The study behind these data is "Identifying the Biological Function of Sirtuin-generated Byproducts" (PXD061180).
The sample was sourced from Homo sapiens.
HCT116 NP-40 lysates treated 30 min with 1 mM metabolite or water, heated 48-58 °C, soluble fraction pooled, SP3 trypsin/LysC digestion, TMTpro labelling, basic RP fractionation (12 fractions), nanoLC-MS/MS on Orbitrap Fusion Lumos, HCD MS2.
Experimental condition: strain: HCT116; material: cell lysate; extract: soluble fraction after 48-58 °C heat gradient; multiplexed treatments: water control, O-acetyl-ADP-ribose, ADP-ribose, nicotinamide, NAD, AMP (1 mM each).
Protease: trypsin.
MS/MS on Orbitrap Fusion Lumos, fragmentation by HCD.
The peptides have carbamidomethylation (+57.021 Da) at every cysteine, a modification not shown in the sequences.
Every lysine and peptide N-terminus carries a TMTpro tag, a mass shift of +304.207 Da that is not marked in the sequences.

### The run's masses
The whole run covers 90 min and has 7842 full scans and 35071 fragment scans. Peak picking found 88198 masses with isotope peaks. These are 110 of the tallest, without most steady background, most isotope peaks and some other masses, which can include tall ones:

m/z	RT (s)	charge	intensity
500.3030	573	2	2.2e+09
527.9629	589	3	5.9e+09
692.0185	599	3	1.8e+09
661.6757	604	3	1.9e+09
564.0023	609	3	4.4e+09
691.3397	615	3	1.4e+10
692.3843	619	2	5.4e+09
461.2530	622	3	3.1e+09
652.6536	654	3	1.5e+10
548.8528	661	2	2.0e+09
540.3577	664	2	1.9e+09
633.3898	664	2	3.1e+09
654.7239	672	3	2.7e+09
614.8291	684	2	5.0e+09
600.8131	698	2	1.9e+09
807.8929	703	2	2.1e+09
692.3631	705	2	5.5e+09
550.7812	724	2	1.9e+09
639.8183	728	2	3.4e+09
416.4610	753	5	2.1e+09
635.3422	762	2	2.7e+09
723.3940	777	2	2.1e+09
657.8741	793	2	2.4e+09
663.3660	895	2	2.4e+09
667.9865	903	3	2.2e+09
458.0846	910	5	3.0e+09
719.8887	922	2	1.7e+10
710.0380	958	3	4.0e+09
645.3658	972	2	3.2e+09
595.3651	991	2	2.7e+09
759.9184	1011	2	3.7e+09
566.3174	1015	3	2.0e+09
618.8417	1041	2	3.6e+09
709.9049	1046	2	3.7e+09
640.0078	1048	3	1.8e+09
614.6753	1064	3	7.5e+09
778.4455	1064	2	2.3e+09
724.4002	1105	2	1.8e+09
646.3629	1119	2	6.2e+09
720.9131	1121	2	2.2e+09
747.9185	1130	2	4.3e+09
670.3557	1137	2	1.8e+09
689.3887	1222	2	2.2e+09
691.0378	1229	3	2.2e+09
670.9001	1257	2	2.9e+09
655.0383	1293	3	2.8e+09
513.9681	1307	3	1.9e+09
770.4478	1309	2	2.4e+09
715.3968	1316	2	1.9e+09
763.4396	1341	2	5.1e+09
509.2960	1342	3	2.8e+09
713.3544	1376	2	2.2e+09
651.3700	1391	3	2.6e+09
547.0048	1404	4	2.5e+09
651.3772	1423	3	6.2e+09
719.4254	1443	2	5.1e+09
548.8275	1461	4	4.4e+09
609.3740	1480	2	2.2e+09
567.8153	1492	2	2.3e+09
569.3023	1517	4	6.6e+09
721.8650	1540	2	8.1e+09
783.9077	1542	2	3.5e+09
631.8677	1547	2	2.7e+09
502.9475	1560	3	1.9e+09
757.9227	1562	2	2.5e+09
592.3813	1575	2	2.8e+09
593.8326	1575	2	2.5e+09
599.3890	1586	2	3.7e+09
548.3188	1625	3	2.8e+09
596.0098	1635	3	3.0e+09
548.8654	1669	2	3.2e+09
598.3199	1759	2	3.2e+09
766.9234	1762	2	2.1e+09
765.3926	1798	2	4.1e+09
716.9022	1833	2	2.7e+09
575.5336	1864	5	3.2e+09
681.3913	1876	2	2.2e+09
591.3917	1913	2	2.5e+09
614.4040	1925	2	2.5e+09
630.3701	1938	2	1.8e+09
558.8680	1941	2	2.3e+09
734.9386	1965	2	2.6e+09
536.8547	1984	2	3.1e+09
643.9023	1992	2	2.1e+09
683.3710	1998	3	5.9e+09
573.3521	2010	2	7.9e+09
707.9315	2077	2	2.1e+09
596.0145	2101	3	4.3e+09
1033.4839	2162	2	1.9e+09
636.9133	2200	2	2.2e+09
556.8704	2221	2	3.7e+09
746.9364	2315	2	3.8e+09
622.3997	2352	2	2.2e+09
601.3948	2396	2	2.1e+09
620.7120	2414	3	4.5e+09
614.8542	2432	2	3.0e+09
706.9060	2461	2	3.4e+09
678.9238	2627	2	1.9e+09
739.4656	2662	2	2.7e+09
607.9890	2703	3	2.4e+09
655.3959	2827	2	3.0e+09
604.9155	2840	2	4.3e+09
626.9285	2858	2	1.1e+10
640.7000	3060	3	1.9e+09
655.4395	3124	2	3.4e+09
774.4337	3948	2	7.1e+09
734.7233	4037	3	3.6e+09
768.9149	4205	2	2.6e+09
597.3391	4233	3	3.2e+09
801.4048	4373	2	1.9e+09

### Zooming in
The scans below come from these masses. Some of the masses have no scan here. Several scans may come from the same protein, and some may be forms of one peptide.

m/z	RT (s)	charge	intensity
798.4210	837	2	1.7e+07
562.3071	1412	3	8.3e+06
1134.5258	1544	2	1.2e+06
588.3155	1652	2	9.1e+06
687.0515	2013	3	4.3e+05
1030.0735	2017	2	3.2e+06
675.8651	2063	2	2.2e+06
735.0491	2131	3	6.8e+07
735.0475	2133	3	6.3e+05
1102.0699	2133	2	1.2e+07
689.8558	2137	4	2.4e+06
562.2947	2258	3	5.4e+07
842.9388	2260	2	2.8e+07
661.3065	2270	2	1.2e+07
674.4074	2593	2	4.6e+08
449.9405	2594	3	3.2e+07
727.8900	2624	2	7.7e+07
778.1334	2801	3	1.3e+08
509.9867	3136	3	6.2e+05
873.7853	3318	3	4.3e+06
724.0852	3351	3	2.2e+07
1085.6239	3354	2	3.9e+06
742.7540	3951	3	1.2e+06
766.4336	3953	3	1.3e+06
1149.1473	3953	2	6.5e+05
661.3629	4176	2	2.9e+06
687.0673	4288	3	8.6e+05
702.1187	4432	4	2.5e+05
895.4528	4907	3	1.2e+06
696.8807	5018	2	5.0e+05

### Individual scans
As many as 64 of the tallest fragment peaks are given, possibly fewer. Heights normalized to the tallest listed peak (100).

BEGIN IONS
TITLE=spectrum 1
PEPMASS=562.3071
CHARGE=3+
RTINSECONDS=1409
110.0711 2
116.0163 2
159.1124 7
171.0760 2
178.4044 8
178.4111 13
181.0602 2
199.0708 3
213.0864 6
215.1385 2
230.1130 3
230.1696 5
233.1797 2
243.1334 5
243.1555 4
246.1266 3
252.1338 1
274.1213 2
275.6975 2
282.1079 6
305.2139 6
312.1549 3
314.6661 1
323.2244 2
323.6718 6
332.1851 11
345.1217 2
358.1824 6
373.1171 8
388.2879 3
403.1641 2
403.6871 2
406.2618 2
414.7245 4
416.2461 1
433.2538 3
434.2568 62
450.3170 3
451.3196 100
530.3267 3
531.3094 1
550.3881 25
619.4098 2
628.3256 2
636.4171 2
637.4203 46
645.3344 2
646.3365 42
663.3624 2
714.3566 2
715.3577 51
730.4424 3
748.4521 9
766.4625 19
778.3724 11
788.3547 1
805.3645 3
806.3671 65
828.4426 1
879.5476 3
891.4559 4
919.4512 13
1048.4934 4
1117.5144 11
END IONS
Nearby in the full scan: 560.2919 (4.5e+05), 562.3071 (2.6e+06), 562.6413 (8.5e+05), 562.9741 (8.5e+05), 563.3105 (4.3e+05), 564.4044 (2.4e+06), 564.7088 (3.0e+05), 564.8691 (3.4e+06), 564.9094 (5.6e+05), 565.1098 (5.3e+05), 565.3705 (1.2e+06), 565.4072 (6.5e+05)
Peptide candidates:
- EPDCLESVK	99%
Annotation:
m/z 213.0864: PD internal
m/z 215.1385: LE-CO internal
m/z 243.1334: LE internal
m/z 246.1266: CL-CO internal
m/z 274.1213: CL internal
m/z 275.6975: y2(2+)
m/z 305.2139: whole tag
m/z 373.1171: PDC internal
m/z 403.1641: CLE internal
m/z 406.2618: a1
m/z 434.2568: b1
m/z 451.3196: y1
m/z 531.3094: b2
m/z 550.3881: y2
m/z 619.4098: y3-H2O
m/z 628.3256: b3-H2O
m/z 637.4203: y3
m/z 646.3365: b3
m/z 748.4521: y4-H2O
m/z 766.4625: y4
m/z 778.3724: a4
m/z 788.3547: b4-H2O
m/z 806.3671: b4
m/z 879.5476: y5
m/z 891.4559: a5
m/z 919.4512: b5
m/z 1048.4934: b6
m/z 1117.5144: b7-H2O

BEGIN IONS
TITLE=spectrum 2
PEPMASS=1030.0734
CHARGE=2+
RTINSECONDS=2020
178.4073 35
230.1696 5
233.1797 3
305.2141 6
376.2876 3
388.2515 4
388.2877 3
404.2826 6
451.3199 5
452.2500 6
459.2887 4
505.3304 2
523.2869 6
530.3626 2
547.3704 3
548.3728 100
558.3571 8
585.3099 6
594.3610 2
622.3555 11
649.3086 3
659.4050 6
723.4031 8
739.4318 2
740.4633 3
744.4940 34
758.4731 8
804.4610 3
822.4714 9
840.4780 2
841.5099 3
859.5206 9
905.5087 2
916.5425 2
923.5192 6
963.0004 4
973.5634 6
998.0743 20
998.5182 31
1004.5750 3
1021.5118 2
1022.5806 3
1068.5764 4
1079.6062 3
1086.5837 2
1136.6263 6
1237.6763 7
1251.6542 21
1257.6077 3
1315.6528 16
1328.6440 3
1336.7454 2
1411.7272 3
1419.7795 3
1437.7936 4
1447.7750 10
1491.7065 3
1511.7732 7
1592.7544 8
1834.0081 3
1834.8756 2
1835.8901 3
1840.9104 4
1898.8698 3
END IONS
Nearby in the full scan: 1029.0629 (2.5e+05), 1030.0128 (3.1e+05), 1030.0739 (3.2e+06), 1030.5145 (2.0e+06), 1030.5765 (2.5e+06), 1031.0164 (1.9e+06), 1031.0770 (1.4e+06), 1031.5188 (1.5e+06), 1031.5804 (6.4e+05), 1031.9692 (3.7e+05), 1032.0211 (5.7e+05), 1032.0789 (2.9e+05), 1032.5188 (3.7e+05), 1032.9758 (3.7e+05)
Peptide candidates:
- M[Oxidation]AVTVTYGGDPVPK	99%
Annotation:
m/z 305.2141: whole tag
m/z 451.3199: y1
m/z 452.2500: b1
m/z 459.2887: b2-CH4SO
m/z 523.2869: b2
m/z 530.3626: y2-H2O
m/z 548.3728: y2
m/z 558.3571: b3-CH4SO
m/z 594.3610: a3
m/z 622.3555: b3
m/z 659.4050: b4-CH4SO
m/z 723.4031: b4
m/z 744.4940: y4
m/z 758.4731: b5-CH4SO
m/z 822.4714: b5
m/z 841.5099: y5-H2O
m/z 859.5206: y5
m/z 905.5087: b6-H2O
m/z 916.5425: y6
m/z 923.5192: b6
m/z 973.5634: y7
m/z 998.0743: p-CH4SO(2+)
m/z 1022.5806: b7-CH4SO
m/z 1068.5764: b7-H2O
m/z 1079.6062: b8-CH4SO
m/z 1086.5837: b7
m/z 1136.6263: y8
m/z 1237.6763: y9
m/z 1251.6542: b10-CH4SO
m/z 1315.6528: b10
m/z 1336.7454: y10
m/z 1419.7795: y11-H2O
m/z 1437.7936: y11
m/z 1447.7750: b12-CH4SO
m/z 1511.7732: b12

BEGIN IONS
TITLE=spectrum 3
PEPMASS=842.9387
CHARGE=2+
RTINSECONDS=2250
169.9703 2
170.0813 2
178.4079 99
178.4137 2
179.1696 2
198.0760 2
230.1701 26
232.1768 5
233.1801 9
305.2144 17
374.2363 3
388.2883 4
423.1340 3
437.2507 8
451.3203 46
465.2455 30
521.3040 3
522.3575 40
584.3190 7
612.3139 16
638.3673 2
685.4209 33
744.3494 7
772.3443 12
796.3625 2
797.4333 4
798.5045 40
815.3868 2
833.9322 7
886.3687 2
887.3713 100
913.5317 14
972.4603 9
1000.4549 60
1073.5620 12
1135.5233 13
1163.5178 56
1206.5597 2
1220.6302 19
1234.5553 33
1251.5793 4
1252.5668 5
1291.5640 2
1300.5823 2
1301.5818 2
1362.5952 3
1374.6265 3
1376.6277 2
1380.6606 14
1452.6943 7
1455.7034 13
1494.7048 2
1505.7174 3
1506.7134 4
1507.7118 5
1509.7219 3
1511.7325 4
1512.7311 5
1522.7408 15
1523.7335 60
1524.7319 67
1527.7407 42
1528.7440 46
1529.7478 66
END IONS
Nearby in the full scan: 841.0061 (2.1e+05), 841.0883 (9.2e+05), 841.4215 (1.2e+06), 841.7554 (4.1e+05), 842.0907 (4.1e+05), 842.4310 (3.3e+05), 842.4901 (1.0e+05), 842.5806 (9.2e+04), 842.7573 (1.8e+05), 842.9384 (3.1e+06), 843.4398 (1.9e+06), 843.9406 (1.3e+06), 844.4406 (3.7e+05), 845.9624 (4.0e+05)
Peptide candidates:
- CFCDLYAK	99%
Annotation:
m/z 305.2144: whole tag
m/z 423.1340: FCD internal
m/z 437.2507: a1
m/z 451.3203: y1
m/z 465.2455: b1
m/z 522.3575: y2
m/z 584.3190: a2
m/z 612.3139: b2
m/z 685.4209: y3
m/z 744.3494: a3
m/z 772.3443: b3
m/z 798.5045: y4
m/z 833.9322: p-H2O(2+)
m/z 887.3713: b4
m/z 913.5317: y5
m/z 972.4603: a5
m/z 1000.4549: b5
m/z 1073.5620: y6
m/z 1135.5233: a6
m/z 1163.5178: b6
m/z 1206.5597: a7
m/z 1220.6302: y7
m/z 1234.5553: b7

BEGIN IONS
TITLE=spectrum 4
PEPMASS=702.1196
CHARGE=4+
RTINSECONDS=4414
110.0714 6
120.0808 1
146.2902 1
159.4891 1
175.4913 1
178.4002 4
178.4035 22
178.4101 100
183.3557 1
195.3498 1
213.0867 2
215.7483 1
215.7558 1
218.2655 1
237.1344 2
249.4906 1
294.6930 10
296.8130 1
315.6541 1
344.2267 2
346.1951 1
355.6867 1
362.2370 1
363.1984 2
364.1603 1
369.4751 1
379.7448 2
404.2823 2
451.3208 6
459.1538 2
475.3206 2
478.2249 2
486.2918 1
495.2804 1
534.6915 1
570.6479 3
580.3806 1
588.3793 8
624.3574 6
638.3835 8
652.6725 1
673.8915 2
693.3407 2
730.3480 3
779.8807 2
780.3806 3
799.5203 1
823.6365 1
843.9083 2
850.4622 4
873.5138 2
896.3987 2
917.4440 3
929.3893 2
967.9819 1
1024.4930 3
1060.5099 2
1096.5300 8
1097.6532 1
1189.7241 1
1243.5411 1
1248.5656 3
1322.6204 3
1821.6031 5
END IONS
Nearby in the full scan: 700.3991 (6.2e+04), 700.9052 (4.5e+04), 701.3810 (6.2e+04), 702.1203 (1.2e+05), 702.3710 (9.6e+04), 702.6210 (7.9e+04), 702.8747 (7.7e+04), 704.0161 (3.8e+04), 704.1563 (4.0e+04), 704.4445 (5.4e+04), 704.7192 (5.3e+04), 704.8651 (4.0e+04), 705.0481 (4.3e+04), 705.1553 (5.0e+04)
Peptide candidates:
- GLYPDMDPEHVGAFVDAVHK	99%
Annotation:
m/z 110.0714: imm(H)
m/z 120.0808: imm(F)
m/z 294.6930: y2(2+)
m/z 344.2267: y3(2+)
m/z 362.2370: b1
m/z 364.1603: PEH internal
m/z 379.7448: y4(2+)
m/z 451.3208: y1
m/z 459.1538: PDMD internal
m/z 475.3206: b2
m/z 495.2804: y11(3+)
m/z 570.6479: y13(3+)
m/z 588.3793: y2
m/z 624.3574: y9(2+)
m/z 638.3835: b3
m/z 652.6725: y15(3+)
m/z 673.8915: y10(2+)
m/z 730.3480: b10(2+)
m/z 779.8807: b11(2+)
m/z 780.3806: b11(2+) 13C
m/z 843.9083: b13(2+)
m/z 850.4622: b5
m/z 873.5138: y5
m/z 917.4440: b14(2+)
m/z 1024.4930: b16(2+)
m/z 1096.5300: b7
m/z 1322.6204: b9

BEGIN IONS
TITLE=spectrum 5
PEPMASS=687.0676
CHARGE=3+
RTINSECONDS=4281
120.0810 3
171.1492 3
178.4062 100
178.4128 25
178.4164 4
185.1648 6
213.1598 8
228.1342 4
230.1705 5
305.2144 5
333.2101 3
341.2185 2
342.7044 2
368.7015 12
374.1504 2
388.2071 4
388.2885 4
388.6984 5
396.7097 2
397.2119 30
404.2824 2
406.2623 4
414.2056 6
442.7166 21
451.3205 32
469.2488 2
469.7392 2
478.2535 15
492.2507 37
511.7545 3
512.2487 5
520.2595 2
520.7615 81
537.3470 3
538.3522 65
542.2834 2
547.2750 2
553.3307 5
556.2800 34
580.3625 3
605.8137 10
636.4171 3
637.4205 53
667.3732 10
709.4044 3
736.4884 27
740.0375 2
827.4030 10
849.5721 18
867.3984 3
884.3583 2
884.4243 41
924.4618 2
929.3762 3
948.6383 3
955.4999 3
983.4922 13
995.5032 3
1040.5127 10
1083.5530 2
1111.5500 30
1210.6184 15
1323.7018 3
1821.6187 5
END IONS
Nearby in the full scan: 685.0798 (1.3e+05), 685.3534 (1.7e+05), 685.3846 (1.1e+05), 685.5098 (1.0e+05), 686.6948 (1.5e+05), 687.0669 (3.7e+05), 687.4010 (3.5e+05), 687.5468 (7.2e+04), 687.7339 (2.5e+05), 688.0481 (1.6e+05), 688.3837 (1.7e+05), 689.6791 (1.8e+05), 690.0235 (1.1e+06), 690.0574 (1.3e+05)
Peptide candidates:
- TFNCGVGAVLVVSK	99%
Annotation:
m/z 120.0810: imm(F)
m/z 185.1648: VL-CO internal
m/z 213.1598: VL internal
m/z 228.1342: VGA internal
m/z 305.2144: whole tag
m/z 341.2185: GAVL internal
m/z 374.1504: CGVG internal
m/z 406.2623: b1
m/z 451.3205: y1
m/z 538.3522: y2
m/z 553.3307: b2
m/z 637.4205: y3
m/z 667.3732: b3
m/z 736.4884: y4
m/z 827.4030: b4
m/z 849.5721: y5
m/z 867.3984: b5-NH3
m/z 884.4243: b5
m/z 948.6383: y6
m/z 955.4999: a6
m/z 983.4922: b6
m/z 1040.5127: b7
m/z 1083.5530: a8
m/z 1111.5500: b8
m/z 1210.6184: b9
m/z 1323.7018: b10

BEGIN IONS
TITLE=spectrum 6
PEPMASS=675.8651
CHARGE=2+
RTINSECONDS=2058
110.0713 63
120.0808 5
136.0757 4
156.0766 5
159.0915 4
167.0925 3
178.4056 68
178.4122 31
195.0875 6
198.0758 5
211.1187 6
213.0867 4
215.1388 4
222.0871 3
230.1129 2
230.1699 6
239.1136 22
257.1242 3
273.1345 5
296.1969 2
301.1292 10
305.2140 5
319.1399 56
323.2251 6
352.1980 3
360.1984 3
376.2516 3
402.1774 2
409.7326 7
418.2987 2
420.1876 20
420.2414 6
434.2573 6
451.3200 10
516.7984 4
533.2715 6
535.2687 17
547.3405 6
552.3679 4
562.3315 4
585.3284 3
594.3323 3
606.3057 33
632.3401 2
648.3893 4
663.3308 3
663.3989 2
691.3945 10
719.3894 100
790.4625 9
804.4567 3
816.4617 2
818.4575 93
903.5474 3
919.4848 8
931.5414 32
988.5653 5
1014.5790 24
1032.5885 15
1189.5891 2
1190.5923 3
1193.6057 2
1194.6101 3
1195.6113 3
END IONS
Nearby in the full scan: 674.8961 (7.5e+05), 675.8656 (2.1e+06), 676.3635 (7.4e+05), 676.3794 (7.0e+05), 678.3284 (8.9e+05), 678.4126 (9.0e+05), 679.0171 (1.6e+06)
Peptide candidates:
- DDALVITHY	99%
Annotation:
m/z 110.0713: imm(H)
m/z 136.0757: imm(Y)
m/z 211.1187: TH-CO internal
m/z 215.1388: IT internal
m/z 239.1136: TH internal
m/z 301.1292: y2-H2O
m/z 305.2140: whole tag
m/z 319.1399: y2
m/z 352.1980: ITH internal
m/z 402.1774: y3-H2O
m/z 420.1876: y3
m/z 420.2414: b1
m/z 533.2715: y4
m/z 535.2687: b2
m/z 585.3284: b8(2+)
m/z 606.3057: b3
m/z 632.3401: y5
m/z 691.3945: a4
m/z 719.3894: b4
m/z 790.4625: a5
m/z 816.4617: y7
m/z 818.4575: b5
m/z 903.5474: a6
m/z 931.5414: b6
m/z 1014.5790: b7-H2O
m/z 1032.5885: b7

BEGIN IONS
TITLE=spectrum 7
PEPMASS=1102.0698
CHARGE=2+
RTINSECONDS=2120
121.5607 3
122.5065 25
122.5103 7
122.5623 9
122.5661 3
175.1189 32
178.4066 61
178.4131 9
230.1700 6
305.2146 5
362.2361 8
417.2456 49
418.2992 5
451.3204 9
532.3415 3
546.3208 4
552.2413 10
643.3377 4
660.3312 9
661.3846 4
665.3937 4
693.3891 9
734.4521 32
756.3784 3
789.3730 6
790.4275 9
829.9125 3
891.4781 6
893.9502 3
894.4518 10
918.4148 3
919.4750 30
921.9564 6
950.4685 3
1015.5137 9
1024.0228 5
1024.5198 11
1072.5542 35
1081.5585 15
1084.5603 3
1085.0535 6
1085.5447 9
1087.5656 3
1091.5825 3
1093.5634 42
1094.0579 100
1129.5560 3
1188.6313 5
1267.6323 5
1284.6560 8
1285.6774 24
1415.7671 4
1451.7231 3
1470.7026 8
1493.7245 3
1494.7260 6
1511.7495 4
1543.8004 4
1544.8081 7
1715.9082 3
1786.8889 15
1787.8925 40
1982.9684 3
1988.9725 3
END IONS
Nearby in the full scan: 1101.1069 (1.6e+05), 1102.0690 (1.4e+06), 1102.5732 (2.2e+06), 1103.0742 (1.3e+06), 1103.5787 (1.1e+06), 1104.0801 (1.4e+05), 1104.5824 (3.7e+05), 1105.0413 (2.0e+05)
Peptide candidates:
- GPSFPEPLREEQDLER	99%
Annotation:
m/z 175.1189: y1
m/z 305.2146: whole tag
m/z 362.2361: b1
m/z 417.2456: y3
m/z 546.3208: b3
m/z 660.3312: y5
m/z 665.3937: a4
m/z 693.3891: b4
m/z 789.3730: y6
m/z 893.9502: b13(2+)
m/z 918.4148: y7
m/z 1093.5634: p-NH3(2+)
m/z 1094.0579: p-NH3(2+) 13C
m/z 1267.6323: y10-NH3
m/z 1284.6560: y10
m/z 1493.7245: y12-NH3
m/z 1494.7260: y12-NH3 13C
m/z 1543.8004: b11
m/z 1544.8081: b11 13C
m/z 1786.8889: b13

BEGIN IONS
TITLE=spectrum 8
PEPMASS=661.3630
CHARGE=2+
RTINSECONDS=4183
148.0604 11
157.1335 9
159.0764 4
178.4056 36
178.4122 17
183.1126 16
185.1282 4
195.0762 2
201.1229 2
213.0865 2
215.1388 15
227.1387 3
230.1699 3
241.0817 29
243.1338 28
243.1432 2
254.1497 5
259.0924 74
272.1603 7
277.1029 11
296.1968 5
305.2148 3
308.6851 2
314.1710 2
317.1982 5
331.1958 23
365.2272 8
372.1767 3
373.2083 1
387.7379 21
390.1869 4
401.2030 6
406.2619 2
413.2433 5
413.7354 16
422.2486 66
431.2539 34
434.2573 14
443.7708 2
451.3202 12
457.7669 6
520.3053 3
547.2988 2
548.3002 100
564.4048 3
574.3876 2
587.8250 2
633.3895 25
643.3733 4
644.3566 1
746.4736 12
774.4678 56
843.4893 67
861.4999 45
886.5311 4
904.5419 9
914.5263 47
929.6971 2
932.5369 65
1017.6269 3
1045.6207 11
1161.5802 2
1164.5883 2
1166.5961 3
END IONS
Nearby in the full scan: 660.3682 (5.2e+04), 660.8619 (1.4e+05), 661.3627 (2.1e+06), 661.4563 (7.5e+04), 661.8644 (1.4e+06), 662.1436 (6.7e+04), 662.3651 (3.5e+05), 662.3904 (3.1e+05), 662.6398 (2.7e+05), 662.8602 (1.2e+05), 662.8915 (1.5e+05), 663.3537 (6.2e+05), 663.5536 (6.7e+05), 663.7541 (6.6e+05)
Peptide candidates:
- ENLISALEE	99%
Annotation:
m/z 148.0604: y1
m/z 157.1335: AL-CO internal
m/z 159.0764: SA internal
m/z 183.1126: IS-H2O internal
m/z 185.1282: AL internal
m/z 201.1229: IS internal
m/z 215.1388: LE-CO internal
m/z 243.1338: LE internal
m/z 254.1497: ISA-H2O internal
m/z 259.0924: y2-H2O
m/z 272.1603: ISA internal
m/z 277.1029: y2
m/z 305.2148: whole tag
m/z 314.1710: ALE internal
m/z 372.1767: y3-H2O
m/z 390.1869: y3
m/z 401.2030: SALE internal
m/z 406.2619: a1
m/z 434.2573: b1
m/z 520.3053: a2
m/z 548.3002: b2
m/z 633.3895: a3
m/z 643.3733: b3-H2O
m/z 644.3566: b3-NH3
m/z 746.4736: a4
m/z 774.4678: b4
m/z 843.4893: b5-H2O
m/z 861.4999: b5
m/z 904.5419: a6
m/z 914.5263: b6-H2O
m/z 932.5369: b6
m/z 1017.6269: a7
m/z 1045.6207: b7

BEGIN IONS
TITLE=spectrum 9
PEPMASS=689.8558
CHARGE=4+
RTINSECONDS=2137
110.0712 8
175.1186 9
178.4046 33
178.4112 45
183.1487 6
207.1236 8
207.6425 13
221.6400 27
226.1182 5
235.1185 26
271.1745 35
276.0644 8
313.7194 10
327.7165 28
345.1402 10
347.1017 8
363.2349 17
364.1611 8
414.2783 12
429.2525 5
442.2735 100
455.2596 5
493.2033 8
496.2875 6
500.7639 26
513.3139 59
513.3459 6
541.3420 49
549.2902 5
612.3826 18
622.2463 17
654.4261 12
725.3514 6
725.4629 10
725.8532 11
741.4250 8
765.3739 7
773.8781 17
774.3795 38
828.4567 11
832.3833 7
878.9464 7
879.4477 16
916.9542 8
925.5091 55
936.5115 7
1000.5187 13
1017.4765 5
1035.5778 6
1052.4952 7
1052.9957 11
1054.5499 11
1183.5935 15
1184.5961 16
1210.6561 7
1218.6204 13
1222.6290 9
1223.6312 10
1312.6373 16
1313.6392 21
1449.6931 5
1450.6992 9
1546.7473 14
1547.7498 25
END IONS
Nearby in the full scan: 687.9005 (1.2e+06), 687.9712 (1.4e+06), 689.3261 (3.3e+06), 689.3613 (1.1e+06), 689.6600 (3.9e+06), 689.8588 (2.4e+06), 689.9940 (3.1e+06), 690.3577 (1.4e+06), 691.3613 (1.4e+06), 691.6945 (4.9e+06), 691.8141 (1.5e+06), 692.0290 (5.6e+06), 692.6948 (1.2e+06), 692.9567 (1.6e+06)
Peptide candidates:
- HVLACDPLPHEEEPSEVPQLR	99%
Annotation:
m/z 110.0712: imm(H)
m/z 175.1186: y1
m/z 207.1236: PH-CO internal
m/z 221.6400: b1(2+)
m/z 226.1182: PQ internal
m/z 235.1185: PH internal
m/z 271.1745: b2(2+)
m/z 276.0644: CD internal
m/z 327.7165: b3(2+)
m/z 347.1017: ACD internal
m/z 363.2349: b4(2+)
m/z 364.1611: PHE internal
m/z 414.2783: a1
m/z 442.2735: b1
m/z 493.2033: PHEE internal
m/z 496.2875: y4-NH3
m/z 500.7639: b6(2+)
m/z 513.3139: y4
m/z 513.3459: a2
m/z 541.3420: b2
m/z 549.2902: b7(2+)
m/z 612.3826: y5
m/z 622.2463: PHEEE internal
m/z 654.4261: b3
m/z 725.3514: y12(2+)
m/z 725.4629: b4
m/z 741.4250: y6
m/z 773.8781: y13(2+)
m/z 828.4567: y7
m/z 878.9464: y15(2+)
m/z 925.5091: y8
m/z 1000.5187: b6
m/z 1054.5499: y9
m/z 1183.5935: y10
m/z 1184.5961: y10 13C
m/z 1210.6561: b8
m/z 1312.6373: y11
m/z 1313.6392: y11 13C
m/z 1449.6931: y12
m/z 1546.7473: y13
m/z 1547.7498: y13 13C

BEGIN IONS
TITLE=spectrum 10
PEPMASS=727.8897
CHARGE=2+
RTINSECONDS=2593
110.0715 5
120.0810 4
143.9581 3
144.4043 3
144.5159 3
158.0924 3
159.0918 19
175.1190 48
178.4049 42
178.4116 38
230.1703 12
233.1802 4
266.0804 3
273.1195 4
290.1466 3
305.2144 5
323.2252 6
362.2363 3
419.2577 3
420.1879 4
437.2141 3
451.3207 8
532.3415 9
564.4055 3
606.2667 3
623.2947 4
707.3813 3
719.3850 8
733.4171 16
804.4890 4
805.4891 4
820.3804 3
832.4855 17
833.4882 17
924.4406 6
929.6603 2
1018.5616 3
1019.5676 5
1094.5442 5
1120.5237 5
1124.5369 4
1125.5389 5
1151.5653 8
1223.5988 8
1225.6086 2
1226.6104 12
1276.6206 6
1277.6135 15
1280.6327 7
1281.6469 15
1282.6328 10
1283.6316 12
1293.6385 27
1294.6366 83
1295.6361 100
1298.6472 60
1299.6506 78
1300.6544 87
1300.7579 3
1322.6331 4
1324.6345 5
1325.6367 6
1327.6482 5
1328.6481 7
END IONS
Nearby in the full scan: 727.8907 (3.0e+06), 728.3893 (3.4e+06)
Peptide candidates:
- GGISNVWFDR	99%
Annotation:
m/z 120.0810: imm(F)
m/z 158.0924: y1-NH3
m/z 159.0918: imm(W)
m/z 175.1190: y1
m/z 273.1195: y2-NH3
m/z 290.1466: y2
m/z 305.2144: whole tag
m/z 362.2363: b1
m/z 419.2577: b2
m/z 420.1879: y3-NH3
m/z 437.2141: y3
m/z 532.3415: b3
m/z 606.2667: y4-NH3
m/z 623.2947: y4
m/z 733.4171: b5
m/z 804.4890: a6
m/z 805.4891: a6 13C
m/z 832.4855: b6
m/z 833.4882: b6 13C
m/z 1018.5616: b7

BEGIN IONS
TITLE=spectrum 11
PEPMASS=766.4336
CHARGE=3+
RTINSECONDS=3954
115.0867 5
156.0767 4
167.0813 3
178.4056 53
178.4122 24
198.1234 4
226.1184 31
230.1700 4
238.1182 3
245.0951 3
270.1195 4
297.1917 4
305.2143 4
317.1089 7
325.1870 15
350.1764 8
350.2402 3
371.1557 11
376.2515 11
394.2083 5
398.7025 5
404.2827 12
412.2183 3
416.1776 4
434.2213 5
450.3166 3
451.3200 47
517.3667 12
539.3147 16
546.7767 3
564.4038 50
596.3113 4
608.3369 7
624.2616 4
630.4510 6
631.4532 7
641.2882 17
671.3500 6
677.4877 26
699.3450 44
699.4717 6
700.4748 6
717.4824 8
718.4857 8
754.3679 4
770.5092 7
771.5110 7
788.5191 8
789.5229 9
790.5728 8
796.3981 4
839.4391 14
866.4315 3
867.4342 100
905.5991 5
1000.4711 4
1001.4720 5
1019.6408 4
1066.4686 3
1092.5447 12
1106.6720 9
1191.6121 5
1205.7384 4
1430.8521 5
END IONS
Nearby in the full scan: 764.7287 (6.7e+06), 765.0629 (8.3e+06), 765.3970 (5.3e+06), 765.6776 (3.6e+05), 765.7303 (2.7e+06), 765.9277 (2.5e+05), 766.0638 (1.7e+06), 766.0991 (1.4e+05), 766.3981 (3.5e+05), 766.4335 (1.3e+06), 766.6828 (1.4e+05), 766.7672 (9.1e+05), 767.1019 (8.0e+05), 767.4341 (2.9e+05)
Peptide candidates:
- AYCPAPQVSNDLLLK	99%
Annotation:
m/z 198.1234: PQ-CO internal
m/z 226.1184: PQ internal
m/z 305.2143: whole tag
m/z 317.1089: SND internal
m/z 325.1870: PQV internal
m/z 376.2515: b1
m/z 394.2083: PAPQ internal
m/z 412.2183: PQVS internal
m/z 416.1776: VSND internal
m/z 451.3200: y1
m/z 539.3147: b2
m/z 564.4038: y2
m/z 641.2882: PQVSND internal
m/z 671.3500: a3
m/z 677.4877: y3
m/z 699.3450: b3
m/z 790.5728: y4
m/z 796.3981: b4
m/z 839.4391: a5
m/z 867.4342: b5
m/z 905.5991: y5
m/z 1019.6408: y6
m/z 1092.5447: b7
m/z 1106.6720: y7
m/z 1191.6121: b8
m/z 1205.7384: y8
m/z 1430.8521: y10

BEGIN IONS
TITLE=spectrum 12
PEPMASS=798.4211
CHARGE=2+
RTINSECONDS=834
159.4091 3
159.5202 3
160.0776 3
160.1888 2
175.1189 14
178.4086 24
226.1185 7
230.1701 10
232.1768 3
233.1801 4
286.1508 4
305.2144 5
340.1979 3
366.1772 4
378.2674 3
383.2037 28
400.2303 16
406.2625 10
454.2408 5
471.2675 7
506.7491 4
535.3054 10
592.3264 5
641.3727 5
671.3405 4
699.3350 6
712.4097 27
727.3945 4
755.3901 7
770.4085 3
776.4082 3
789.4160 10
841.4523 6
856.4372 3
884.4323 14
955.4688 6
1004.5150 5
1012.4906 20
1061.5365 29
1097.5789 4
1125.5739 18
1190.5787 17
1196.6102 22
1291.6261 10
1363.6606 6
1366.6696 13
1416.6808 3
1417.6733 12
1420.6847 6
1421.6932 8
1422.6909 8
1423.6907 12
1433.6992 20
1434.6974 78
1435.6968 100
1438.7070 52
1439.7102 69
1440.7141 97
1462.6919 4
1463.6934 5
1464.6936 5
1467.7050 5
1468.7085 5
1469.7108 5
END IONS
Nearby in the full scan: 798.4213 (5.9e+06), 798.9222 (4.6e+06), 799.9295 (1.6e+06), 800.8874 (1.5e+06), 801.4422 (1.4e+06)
Peptide candidates:
- TEGYEAGLAPQR	99%
Annotation:
m/z 175.1189: y1
m/z 286.1508: y2-NH3
m/z 305.2144: whole tag
m/z 378.2674: a1
m/z 383.2037: y3-NH3
m/z 400.2303: y3
m/z 406.2625: b1
m/z 454.2408: y4-NH3
m/z 471.2675: y4
m/z 535.3054: b2
m/z 592.3264: b3
m/z 641.3727: y6
m/z 712.4097: y7
m/z 727.3945: a4
m/z 755.3901: b4
m/z 789.4160: p-H2O(2+)
m/z 841.4523: y8
m/z 856.4372: a5
m/z 884.4323: b5
m/z 955.4688: b6
m/z 1004.5150: y9
m/z 1012.4906: b7
m/z 1061.5365: y10
m/z 1097.5789: a8
m/z 1125.5739: b8
m/z 1190.5787: y11
m/z 1196.6102: b9

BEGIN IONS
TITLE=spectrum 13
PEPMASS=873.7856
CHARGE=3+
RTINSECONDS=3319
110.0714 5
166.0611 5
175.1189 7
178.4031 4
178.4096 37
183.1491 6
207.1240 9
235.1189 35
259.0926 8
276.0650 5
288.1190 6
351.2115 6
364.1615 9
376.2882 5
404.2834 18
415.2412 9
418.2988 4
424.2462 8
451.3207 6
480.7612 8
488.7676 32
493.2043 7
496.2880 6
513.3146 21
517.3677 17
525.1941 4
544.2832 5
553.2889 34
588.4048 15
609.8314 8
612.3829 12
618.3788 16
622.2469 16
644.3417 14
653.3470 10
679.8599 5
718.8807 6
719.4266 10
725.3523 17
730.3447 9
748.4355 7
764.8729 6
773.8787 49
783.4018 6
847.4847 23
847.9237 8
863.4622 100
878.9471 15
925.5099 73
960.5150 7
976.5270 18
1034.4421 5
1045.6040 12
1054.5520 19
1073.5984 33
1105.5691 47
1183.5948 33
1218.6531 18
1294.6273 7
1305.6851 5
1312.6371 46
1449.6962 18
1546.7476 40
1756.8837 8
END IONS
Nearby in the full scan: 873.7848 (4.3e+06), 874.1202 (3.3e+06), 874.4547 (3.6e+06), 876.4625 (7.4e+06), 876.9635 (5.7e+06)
Compared with scan 9, this peptide measures about 137.06 Da lighter. The peaks in common include that scan's y9, y10, y11, y12, y12(2+), y13, y13(2+) and y15(2+). Shifted by that mass: scan 9's b2 to 404.2834 (b1 here), b3 to 517.3677 (b2 here), b4 to 588.4048 (b3 here), b6 to 863.4622 (b5 here), b8 to 1073.5984 (b7 here).
Peptide candidates:
- VLACDPLPHEEEPSEVPQLR	99%
Annotation:
m/z 110.0714: imm(H)
m/z 175.1189: y1
m/z 207.1240: PH-CO internal
m/z 235.1189: PH internal
m/z 259.0926: EE internal
m/z 276.0650: CD internal
m/z 364.1615: PHE internal
m/z 376.2882: a1
m/z 404.2834: b1
m/z 493.2043: PHEE internal
m/z 496.2880: y4-NH3
m/z 513.3146: y4
m/z 517.3677: b2
m/z 525.1941: HEEE internal
m/z 588.4048: b3
m/z 612.3829: y5
m/z 622.2469: PHEEE internal
m/z 718.8807: b10(2+)
m/z 725.3523: y12(2+)
m/z 748.4355: b4
m/z 764.8729: y13-H2O(2+)
m/z 773.8787: y13(2+)
m/z 783.4018: b11(2+)
m/z 847.9237: b12(2+)
m/z 863.4622: b5
m/z 878.9471: y15(2+)
m/z 925.5099: y8
m/z 960.5150: b6
m/z 1045.6040: a7
m/z 1054.5520: y9
m/z 1073.5984: b7
m/z 1183.5948: y10
m/z 1294.6273: y11-H2O
m/z 1312.6371: y11
m/z 1449.6962: y12
m/z 1546.7476: y13
m/z 1756.8837: y15

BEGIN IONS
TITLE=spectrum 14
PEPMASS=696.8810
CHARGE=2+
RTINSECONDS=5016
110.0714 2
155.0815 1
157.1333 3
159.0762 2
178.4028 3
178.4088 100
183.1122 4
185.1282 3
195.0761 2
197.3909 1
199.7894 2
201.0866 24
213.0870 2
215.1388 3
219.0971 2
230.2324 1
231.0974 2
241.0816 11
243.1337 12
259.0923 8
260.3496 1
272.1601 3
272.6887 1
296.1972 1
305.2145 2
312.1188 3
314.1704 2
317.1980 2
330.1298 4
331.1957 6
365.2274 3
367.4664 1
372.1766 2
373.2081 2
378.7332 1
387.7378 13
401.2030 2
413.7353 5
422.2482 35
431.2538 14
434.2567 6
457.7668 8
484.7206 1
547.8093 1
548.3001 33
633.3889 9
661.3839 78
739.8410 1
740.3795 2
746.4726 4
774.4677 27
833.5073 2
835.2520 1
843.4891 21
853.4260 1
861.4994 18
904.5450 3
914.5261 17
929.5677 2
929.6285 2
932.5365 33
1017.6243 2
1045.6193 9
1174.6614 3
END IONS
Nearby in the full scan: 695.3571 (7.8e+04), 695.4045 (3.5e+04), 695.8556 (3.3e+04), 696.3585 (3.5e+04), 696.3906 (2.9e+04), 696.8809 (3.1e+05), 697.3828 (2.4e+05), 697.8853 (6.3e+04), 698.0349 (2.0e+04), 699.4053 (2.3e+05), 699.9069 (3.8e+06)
Compared with scan 8, the neutral mass is about 71.04 Da heavier. Shared peaks include scan 8's b1, b2, b4, b5, b6 and b7. Shifted by that mass: that scan's y1 to 219.0971 (y2 here).
Peptide candidates:
- ENLISALEEA	99%
Annotation:
m/z 157.1333: AL-CO internal
m/z 159.0762: SA internal
m/z 185.1282: AL internal
m/z 201.0866: y2-H2O
m/z 215.1388: LE-CO internal
m/z 219.0971: y2
m/z 231.0974: EE-CO internal
m/z 241.0816: EE-H2O internal
m/z 243.1337: LE internal
m/z 259.0923: EE internal
m/z 272.1601: ISA internal
m/z 305.2145: whole tag
m/z 314.1704: ALE internal
m/z 330.1298: y3-H2O
m/z 372.1766: LEE internal
m/z 401.2030: SALE internal
m/z 434.2567: b1
m/z 548.3001: b2
m/z 633.3889: a3
m/z 661.3839: b3
m/z 746.4726: a4
m/z 774.4677: b4
m/z 833.5073: a5
m/z 843.4891: b5-H2O
m/z 861.4994: b5
m/z 904.5450: a6
m/z 914.5261: b6-H2O
m/z 932.5365: b6
m/z 1017.6243: a7
m/z 1045.6193: b7
m/z 1174.6614: b8

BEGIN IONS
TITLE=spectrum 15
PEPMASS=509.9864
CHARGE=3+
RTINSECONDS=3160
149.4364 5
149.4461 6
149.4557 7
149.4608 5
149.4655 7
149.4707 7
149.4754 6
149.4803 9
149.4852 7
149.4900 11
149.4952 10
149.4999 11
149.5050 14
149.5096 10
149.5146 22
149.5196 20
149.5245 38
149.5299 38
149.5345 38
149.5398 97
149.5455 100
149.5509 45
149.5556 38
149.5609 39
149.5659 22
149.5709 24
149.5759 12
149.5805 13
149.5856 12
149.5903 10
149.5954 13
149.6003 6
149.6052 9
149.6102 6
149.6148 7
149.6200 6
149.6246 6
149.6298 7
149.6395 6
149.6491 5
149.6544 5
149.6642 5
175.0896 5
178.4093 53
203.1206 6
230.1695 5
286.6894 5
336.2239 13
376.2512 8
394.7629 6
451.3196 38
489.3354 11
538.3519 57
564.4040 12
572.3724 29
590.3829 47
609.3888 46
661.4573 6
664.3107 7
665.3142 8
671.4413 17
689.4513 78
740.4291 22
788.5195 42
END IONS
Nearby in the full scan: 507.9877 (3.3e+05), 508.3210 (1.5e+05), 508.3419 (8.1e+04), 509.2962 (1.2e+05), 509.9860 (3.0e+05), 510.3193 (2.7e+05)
Peptide candidates:
- ALTVVMASK	99%
Annotation:
m/z 376.2512: b1
m/z 451.3196: y1
m/z 489.3354: b2
m/z 538.3519: y2
m/z 572.3724: b3-H2O
m/z 590.3829: b3
m/z 609.3888: y3
m/z 661.4573: a4
m/z 671.4413: b4-H2O
m/z 689.4513: b4
m/z 740.4291: y4
m/z 788.5195: b5

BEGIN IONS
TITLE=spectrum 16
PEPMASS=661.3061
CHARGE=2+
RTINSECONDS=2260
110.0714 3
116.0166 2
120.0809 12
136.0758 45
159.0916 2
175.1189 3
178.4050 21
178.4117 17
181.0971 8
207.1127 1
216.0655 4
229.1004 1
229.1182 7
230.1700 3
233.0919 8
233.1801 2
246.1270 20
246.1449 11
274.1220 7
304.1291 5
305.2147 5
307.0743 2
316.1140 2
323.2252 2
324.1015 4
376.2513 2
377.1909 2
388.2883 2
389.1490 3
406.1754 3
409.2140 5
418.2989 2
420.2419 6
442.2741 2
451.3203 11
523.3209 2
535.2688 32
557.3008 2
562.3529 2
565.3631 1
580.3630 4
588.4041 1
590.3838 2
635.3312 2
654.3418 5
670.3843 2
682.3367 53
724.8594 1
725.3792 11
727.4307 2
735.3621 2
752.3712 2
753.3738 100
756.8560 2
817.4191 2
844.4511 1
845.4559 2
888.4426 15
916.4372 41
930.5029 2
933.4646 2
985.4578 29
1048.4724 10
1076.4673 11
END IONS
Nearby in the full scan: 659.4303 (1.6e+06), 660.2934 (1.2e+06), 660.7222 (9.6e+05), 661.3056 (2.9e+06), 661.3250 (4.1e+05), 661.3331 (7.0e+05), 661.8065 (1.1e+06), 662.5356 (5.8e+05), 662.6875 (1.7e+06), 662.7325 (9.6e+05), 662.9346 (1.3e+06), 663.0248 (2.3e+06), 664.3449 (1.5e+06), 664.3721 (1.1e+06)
Peptide candidates:
- DDFAYCLN	99%
Annotation:
m/z 120.0809: imm(F)
m/z 136.0758: imm(Y)
m/z 229.1182: y2-NH3
m/z 246.1270: CL-CO internal
m/z 246.1449: y2
m/z 274.1220: CL internal
m/z 305.2147: whole tag
m/z 324.1015: YC internal
m/z 389.1490: y3-NH3
m/z 406.1754: y3
m/z 420.2419: b1
m/z 535.2688: b2
m/z 654.3418: a3
m/z 682.3367: b3
m/z 725.3792: a4
m/z 735.3621: b4-H2O
m/z 753.3738: b4
m/z 888.4426: a5
m/z 916.4372: b5
m/z 1048.4724: a6
m/z 1076.4673: b6

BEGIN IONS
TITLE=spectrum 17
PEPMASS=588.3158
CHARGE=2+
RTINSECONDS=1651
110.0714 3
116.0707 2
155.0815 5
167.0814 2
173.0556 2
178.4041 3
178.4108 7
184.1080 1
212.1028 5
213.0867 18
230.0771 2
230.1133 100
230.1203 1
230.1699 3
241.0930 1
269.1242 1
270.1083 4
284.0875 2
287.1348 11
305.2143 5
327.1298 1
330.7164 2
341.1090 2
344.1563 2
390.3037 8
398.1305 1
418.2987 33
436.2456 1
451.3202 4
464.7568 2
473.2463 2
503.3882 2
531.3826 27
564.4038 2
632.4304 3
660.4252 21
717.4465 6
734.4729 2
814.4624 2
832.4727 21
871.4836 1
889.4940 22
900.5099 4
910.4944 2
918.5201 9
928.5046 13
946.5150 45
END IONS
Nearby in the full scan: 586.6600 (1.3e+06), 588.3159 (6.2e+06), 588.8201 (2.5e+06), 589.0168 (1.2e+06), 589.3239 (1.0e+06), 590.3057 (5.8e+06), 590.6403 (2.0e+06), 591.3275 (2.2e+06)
Peptide candidates:
- LLEGDGGPN	99%
Annotation:
m/z 155.0815: GP internal
m/z 173.0556: GD internal
m/z 212.1028: y2-H2O
m/z 213.0867: y2-NH3
m/z 230.0771: GDG internal
m/z 230.1133: y2
m/z 269.1242: y3-H2O
m/z 270.1083: y3-NH3
m/z 287.1348: y3
m/z 305.2143: whole tag
m/z 327.1298: y4-NH3
m/z 344.1563: y4
m/z 390.3037: a1
m/z 418.2987: b1
m/z 503.3882: a2
m/z 531.3826: b2
m/z 632.4304: a3
m/z 660.4252: b3
m/z 717.4465: b4
m/z 814.4624: b5-H2O
m/z 832.4727: b5
m/z 871.4836: b6-H2O
m/z 889.4940: b6
m/z 918.5201: a7
m/z 928.5046: b7-H2O
m/z 946.5150: b7

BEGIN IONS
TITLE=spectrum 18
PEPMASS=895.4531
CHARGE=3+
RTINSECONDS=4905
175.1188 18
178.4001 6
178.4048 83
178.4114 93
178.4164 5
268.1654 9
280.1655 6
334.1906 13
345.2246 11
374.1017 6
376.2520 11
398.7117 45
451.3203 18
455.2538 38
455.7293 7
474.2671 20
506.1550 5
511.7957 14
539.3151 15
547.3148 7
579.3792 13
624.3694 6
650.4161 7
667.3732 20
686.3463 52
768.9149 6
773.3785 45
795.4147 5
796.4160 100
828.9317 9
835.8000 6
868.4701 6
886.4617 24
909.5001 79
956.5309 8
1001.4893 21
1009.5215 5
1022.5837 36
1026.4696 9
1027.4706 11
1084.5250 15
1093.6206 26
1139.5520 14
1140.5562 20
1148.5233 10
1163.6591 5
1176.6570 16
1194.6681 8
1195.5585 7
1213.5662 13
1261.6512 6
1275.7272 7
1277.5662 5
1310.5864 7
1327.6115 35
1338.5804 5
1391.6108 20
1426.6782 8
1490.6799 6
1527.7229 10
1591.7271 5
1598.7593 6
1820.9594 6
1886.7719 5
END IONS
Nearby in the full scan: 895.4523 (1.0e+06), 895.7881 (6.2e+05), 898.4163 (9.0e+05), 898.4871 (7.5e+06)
Peptide candidates:
- AYQELLATVNEM[Oxidation]DISPDEAVR	99%
Annotation:
m/z 175.1188: y1
m/z 345.2246: y3
m/z 376.2520: b1
m/z 474.2671: y4
m/z 506.1550: NEM[Oxidation]D internal
m/z 539.3151: b2
m/z 667.3732: b3
m/z 686.3463: y6
m/z 773.3785: y7
m/z 796.4160: b4
m/z 886.4617: y8
m/z 909.5001: b5
m/z 1001.4893: y9
m/z 1022.5837: b6
m/z 1084.5250: y10-CH4SO
m/z 1093.6206: b7
m/z 1148.5233: y10
m/z 1176.6570: b8-H2O
m/z 1194.6681: b8
m/z 1213.5662: y11-CH4SO
m/z 1275.7272: b9-H2O
m/z 1277.5662: y11
m/z 1327.6115: y12-CH4SO
m/z 1391.6108: y12
m/z 1426.6782: y13-CH4SO
m/z 1490.6799: y13
m/z 1527.7229: y14-CH4SO
m/z 1591.7271: y14
m/z 1598.7593: y15-CH4SO

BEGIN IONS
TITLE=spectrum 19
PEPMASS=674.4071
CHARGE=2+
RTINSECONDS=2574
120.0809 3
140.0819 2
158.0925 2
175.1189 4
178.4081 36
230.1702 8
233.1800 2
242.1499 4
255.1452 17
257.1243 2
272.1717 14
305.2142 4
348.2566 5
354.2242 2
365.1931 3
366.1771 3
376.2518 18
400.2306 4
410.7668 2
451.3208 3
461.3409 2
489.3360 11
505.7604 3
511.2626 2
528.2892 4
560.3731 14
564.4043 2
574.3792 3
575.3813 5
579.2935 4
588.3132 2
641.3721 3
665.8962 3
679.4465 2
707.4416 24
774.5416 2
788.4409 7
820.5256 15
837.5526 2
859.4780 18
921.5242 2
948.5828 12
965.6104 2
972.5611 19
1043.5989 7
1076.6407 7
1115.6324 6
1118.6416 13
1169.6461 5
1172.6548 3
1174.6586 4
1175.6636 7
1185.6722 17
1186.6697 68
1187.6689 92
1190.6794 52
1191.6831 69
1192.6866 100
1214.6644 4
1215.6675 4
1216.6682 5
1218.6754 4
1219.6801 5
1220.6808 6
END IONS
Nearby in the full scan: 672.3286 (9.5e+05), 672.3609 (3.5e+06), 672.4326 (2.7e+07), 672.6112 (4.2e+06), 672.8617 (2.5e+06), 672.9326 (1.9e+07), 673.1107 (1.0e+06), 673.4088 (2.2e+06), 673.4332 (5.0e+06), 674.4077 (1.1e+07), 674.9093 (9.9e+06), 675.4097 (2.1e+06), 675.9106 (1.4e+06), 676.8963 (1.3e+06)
Peptide candidates:
- AIAFLQQPR	99%
Annotation:
m/z 120.0809: imm(F)
m/z 158.0925: y1-NH3
m/z 175.1189: y1
m/z 255.1452: y2-NH3
m/z 272.1717: y2
m/z 305.2142: whole tag
m/z 348.2566: a1
m/z 376.2518: b1
m/z 400.2306: y3
m/z 461.3409: a2
m/z 489.3360: b2
m/z 511.2626: y4-NH3
m/z 528.2892: y4
m/z 560.3731: b3
m/z 641.3721: y5
m/z 665.8962: p-NH3(2+)
m/z 679.4465: a4
m/z 707.4416: b4
m/z 788.4409: y6
m/z 820.5256: b5
m/z 859.4780: y7
m/z 948.5828: b6
m/z 972.5611: y8
m/z 1076.6407: b7

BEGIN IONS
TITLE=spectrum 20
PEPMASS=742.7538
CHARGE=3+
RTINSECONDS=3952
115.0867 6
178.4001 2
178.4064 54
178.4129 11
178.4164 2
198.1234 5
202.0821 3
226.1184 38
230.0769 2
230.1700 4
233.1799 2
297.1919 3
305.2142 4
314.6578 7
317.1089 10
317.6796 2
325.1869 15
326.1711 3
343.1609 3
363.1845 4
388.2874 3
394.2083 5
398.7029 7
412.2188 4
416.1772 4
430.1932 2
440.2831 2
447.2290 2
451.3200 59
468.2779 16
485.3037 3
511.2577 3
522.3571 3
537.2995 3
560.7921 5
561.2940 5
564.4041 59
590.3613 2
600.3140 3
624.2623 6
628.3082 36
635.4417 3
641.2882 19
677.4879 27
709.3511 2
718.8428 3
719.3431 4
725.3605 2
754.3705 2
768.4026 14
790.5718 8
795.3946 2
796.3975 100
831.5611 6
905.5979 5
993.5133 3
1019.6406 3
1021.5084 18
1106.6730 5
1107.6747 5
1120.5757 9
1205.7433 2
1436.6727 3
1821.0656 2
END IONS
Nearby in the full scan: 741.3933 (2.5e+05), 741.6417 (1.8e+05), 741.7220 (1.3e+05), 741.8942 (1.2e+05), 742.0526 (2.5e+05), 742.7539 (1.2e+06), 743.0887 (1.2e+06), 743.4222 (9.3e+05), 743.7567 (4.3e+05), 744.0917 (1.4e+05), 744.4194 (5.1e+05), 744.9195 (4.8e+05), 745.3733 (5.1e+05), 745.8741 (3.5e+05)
Compared with scan 11, this peptide measures about 71.04 Da lighter. The two peak together, so the shorter may have broken off the longer in the ion source. Shared peaks include that scan's y1, y2, y3, y4, y5, y6, y7 and y8. Moved by the same mass: scan 11's b2 to 468.2779 (b1 here), b3 to 628.3082 (b2 here), b4 to 725.3605 (b3 here), b5 to 796.3975 (b4 here), b7 to 1021.5084 (b6 here).
Peptide candidates:
- YCPAPQVSNDLLLK	99%
Annotation:
m/z 198.1234: PQ-CO internal
m/z 202.0821: SN internal
m/z 226.1184: PQ internal
m/z 230.0769: ND internal
m/z 305.2142: whole tag
m/z 317.1089: SND internal
m/z 325.1869: PQV internal
m/z 343.1609: NDL internal
m/z 394.2083: PAPQ internal
m/z 412.2188: PQVS internal
m/z 416.1772: VSND internal
m/z 430.1932: SNDL internal
m/z 440.2831: a1
m/z 451.3200: y1
m/z 468.2779: b1
m/z 564.4041: y2
m/z 600.3140: a2
m/z 628.3082: b2
m/z 641.2882: PQVSND internal
m/z 677.4879: y3
m/z 725.3605: b3
m/z 768.4026: a4
m/z 790.5718: y4
m/z 796.3975: b4
m/z 905.5979: y5
m/z 993.5133: a6
m/z 1019.6406: y6
m/z 1021.5084: b6
m/z 1106.6730: y7
m/z 1107.6747: y7 13C
m/z 1120.5757: b7
m/z 1205.7433: y8
m/z 1436.6727: b10

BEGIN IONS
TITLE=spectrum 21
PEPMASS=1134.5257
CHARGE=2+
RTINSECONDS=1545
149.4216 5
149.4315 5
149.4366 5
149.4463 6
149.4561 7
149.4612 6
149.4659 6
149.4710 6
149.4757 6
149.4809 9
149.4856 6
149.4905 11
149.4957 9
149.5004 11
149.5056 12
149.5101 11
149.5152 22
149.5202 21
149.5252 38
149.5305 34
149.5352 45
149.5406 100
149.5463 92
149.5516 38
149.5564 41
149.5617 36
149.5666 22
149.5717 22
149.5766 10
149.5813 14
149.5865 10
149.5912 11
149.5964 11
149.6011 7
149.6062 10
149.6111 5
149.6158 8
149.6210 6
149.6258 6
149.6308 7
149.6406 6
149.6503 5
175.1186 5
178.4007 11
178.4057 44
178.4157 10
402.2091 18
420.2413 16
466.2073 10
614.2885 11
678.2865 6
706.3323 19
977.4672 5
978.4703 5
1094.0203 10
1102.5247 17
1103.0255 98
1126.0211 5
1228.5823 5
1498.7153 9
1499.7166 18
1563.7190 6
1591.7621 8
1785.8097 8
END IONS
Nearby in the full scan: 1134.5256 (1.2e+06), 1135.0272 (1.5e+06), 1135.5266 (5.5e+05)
Peptide candidates:
- DNGDGTYTVSYLPDM[Oxidation]SGR	90%
Annotation:
m/z 175.1186: y1
m/z 402.2091: y4-CH4SO
m/z 420.2413: b1
m/z 466.2073: y4
m/z 614.2885: y6-CH4SO
m/z 678.2865: y6
m/z 706.3323: b4
m/z 977.4672: y9-CH4SO
m/z 978.4703: y9-CH4SO 13C
m/z 1102.5247: p-CH4SO(2+)
m/z 1498.7153: y14-CH4SO
m/z 1785.8097: b14-NH3

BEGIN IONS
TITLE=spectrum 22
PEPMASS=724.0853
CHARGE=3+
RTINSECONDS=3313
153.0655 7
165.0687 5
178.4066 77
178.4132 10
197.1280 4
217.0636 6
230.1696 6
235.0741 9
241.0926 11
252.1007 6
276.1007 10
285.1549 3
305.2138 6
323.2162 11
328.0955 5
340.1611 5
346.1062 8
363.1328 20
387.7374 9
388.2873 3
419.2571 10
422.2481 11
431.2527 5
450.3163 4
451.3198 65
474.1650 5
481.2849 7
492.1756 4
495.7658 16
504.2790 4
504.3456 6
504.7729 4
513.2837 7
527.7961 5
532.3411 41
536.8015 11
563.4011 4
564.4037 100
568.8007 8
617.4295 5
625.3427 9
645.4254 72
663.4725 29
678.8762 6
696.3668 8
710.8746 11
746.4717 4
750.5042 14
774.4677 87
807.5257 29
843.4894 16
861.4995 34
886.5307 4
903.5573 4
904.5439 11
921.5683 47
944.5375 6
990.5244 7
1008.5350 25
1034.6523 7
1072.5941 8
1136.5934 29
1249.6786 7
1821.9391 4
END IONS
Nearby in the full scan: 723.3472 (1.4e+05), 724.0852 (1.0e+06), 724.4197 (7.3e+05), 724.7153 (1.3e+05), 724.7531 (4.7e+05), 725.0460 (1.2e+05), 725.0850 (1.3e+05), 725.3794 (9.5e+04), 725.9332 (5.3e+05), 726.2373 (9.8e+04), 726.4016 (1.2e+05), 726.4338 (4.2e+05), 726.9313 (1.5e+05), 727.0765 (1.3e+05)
Peptide candidates:
- NLIESM[Oxidation]QINGSVLK	99%
Annotation:
m/z 217.0636: SM[Oxidation]-H2O internal
m/z 235.0741: SM[Oxidation] internal
m/z 276.1007: M[Oxidation]Q internal
m/z 285.1549: ING internal
m/z 305.2138: whole tag
m/z 363.1328: SM[Oxidation]Q internal
m/z 419.2571: b1
m/z 451.3198: y1
m/z 492.1756: ESM[Oxidation]Q internal
m/z 504.3456: a2
m/z 532.3411: b2
m/z 564.4037: y2
m/z 617.4295: a3
m/z 645.4254: b3
m/z 663.4725: y3
m/z 746.4717: a4
m/z 750.5042: y4
m/z 774.4677: b4
m/z 807.5257: y5
m/z 843.4894: b5-H2O
m/z 861.4995: b5
m/z 903.5573: y6-H2O
m/z 904.5439: y6-NH3
m/z 921.5683: y6
m/z 944.5375: b6-CH4SO
m/z 990.5244: b6-H2O
m/z 1008.5350: b6
m/z 1034.6523: y7
m/z 1072.5941: b7-CH4SO
m/z 1136.5934: b7
m/z 1249.6786: b8

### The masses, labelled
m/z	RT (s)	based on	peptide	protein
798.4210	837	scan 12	TEGYEAGLAPQR	ZPR1
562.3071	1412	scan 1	EPDCLESVK	TIMELESS
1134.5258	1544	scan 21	DNGDGTYTVSYLPDM[Oxidation]SGR	FLNC
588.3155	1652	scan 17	LLEGDGGPN	GART
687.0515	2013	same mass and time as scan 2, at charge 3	M[Oxidation]AVTVTYGGDPVPK	FLNC
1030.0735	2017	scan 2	M[Oxidation]AVTVTYGGDPVPK	FLNC
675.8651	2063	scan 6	DDALVITHY	ZPR1
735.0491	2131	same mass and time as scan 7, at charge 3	GPSFPEPLREEQDLER	UROD
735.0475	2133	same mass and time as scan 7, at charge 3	GPSFPEPLREEQDLER	UROD
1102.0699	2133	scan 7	GPSFPEPLREEQDLER	UROD
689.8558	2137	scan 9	HVLACDPLPHEEEPSEVPQLR	FLNC
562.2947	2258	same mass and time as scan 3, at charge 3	CFCDLYAK	FHL2
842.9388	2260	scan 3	CFCDLYAK	FHL2
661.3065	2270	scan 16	DDFAYCLN	FHL2
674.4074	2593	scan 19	AIAFLQQPR	GART
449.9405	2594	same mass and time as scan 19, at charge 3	AIAFLQQPR	GART
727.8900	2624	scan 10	GGISNVWFDR	LYPLAL1
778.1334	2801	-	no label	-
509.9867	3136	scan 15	ALTVVMASK	GART
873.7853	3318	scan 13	VLACDPLPHEEEPSEVPQLR	FLNC
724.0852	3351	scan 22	NLIESM[Oxidation]QINGSVLK	GART
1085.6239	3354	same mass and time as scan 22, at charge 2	NLIESM[Oxidation]QINGSVLK	GART
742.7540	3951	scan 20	YCPAPQVSNDLLLK	GART
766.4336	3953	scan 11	AYCPAPQVSNDLLLK	GART
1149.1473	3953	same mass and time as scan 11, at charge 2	AYCPAPQVSNDLLLK	GART
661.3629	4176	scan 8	ENLISALEE	GART
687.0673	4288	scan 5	TFNCGVGAVLVVSK	GART
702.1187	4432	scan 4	GLYPDMDPEHVGAFVDAVHK	UROD
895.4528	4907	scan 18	AYQELLATVNEM[Oxidation]DISPDEAVR	TIMELESS
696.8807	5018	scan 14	ENLISALEEA	GART

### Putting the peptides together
- Scans 1 and 18: 2 peptides of Protein timeless homolog (TIMELESS, Q9UNS1). These scans cover residues 28-36 and 442-462 of its 1208 residues.
- Scans 2, 9, 13 and 21: 4 peptides of Filamin-C (FLNC, Q14315). These scans cover residues 940-953, 1592-1609 and 1731-1751 of its 2725 residues.
- Scans 3 and 16: 2 peptides of Four and a half LIM domains protein 2 (FHL2, Q14192). These scans cover residues 204-219 of its 279 residues.
- Scans 4 and 7: 2 peptides of Uroporphyrinogen decarboxylase (UROD, P06132). These scans cover residues 105-120 and 340-359 of its 367 residues.
- Scans 5, 8, 11, 14, 15, 17, 19, 20 and 22: 9 peptides of Trifunctional purine biosynthetic protein adenosine-3 (GART, P22102). These scans cover residues 221-229, 235-249, 334-342, 394-403, 425-433, 730-743 and 780-793 of its 1010 residues.
- Scans 6 and 12: 2 peptides of Zinc finger protein ZPR1 (ZPR1, O75312). These scans cover residues 214-222 and 448-459 of its 459 residues.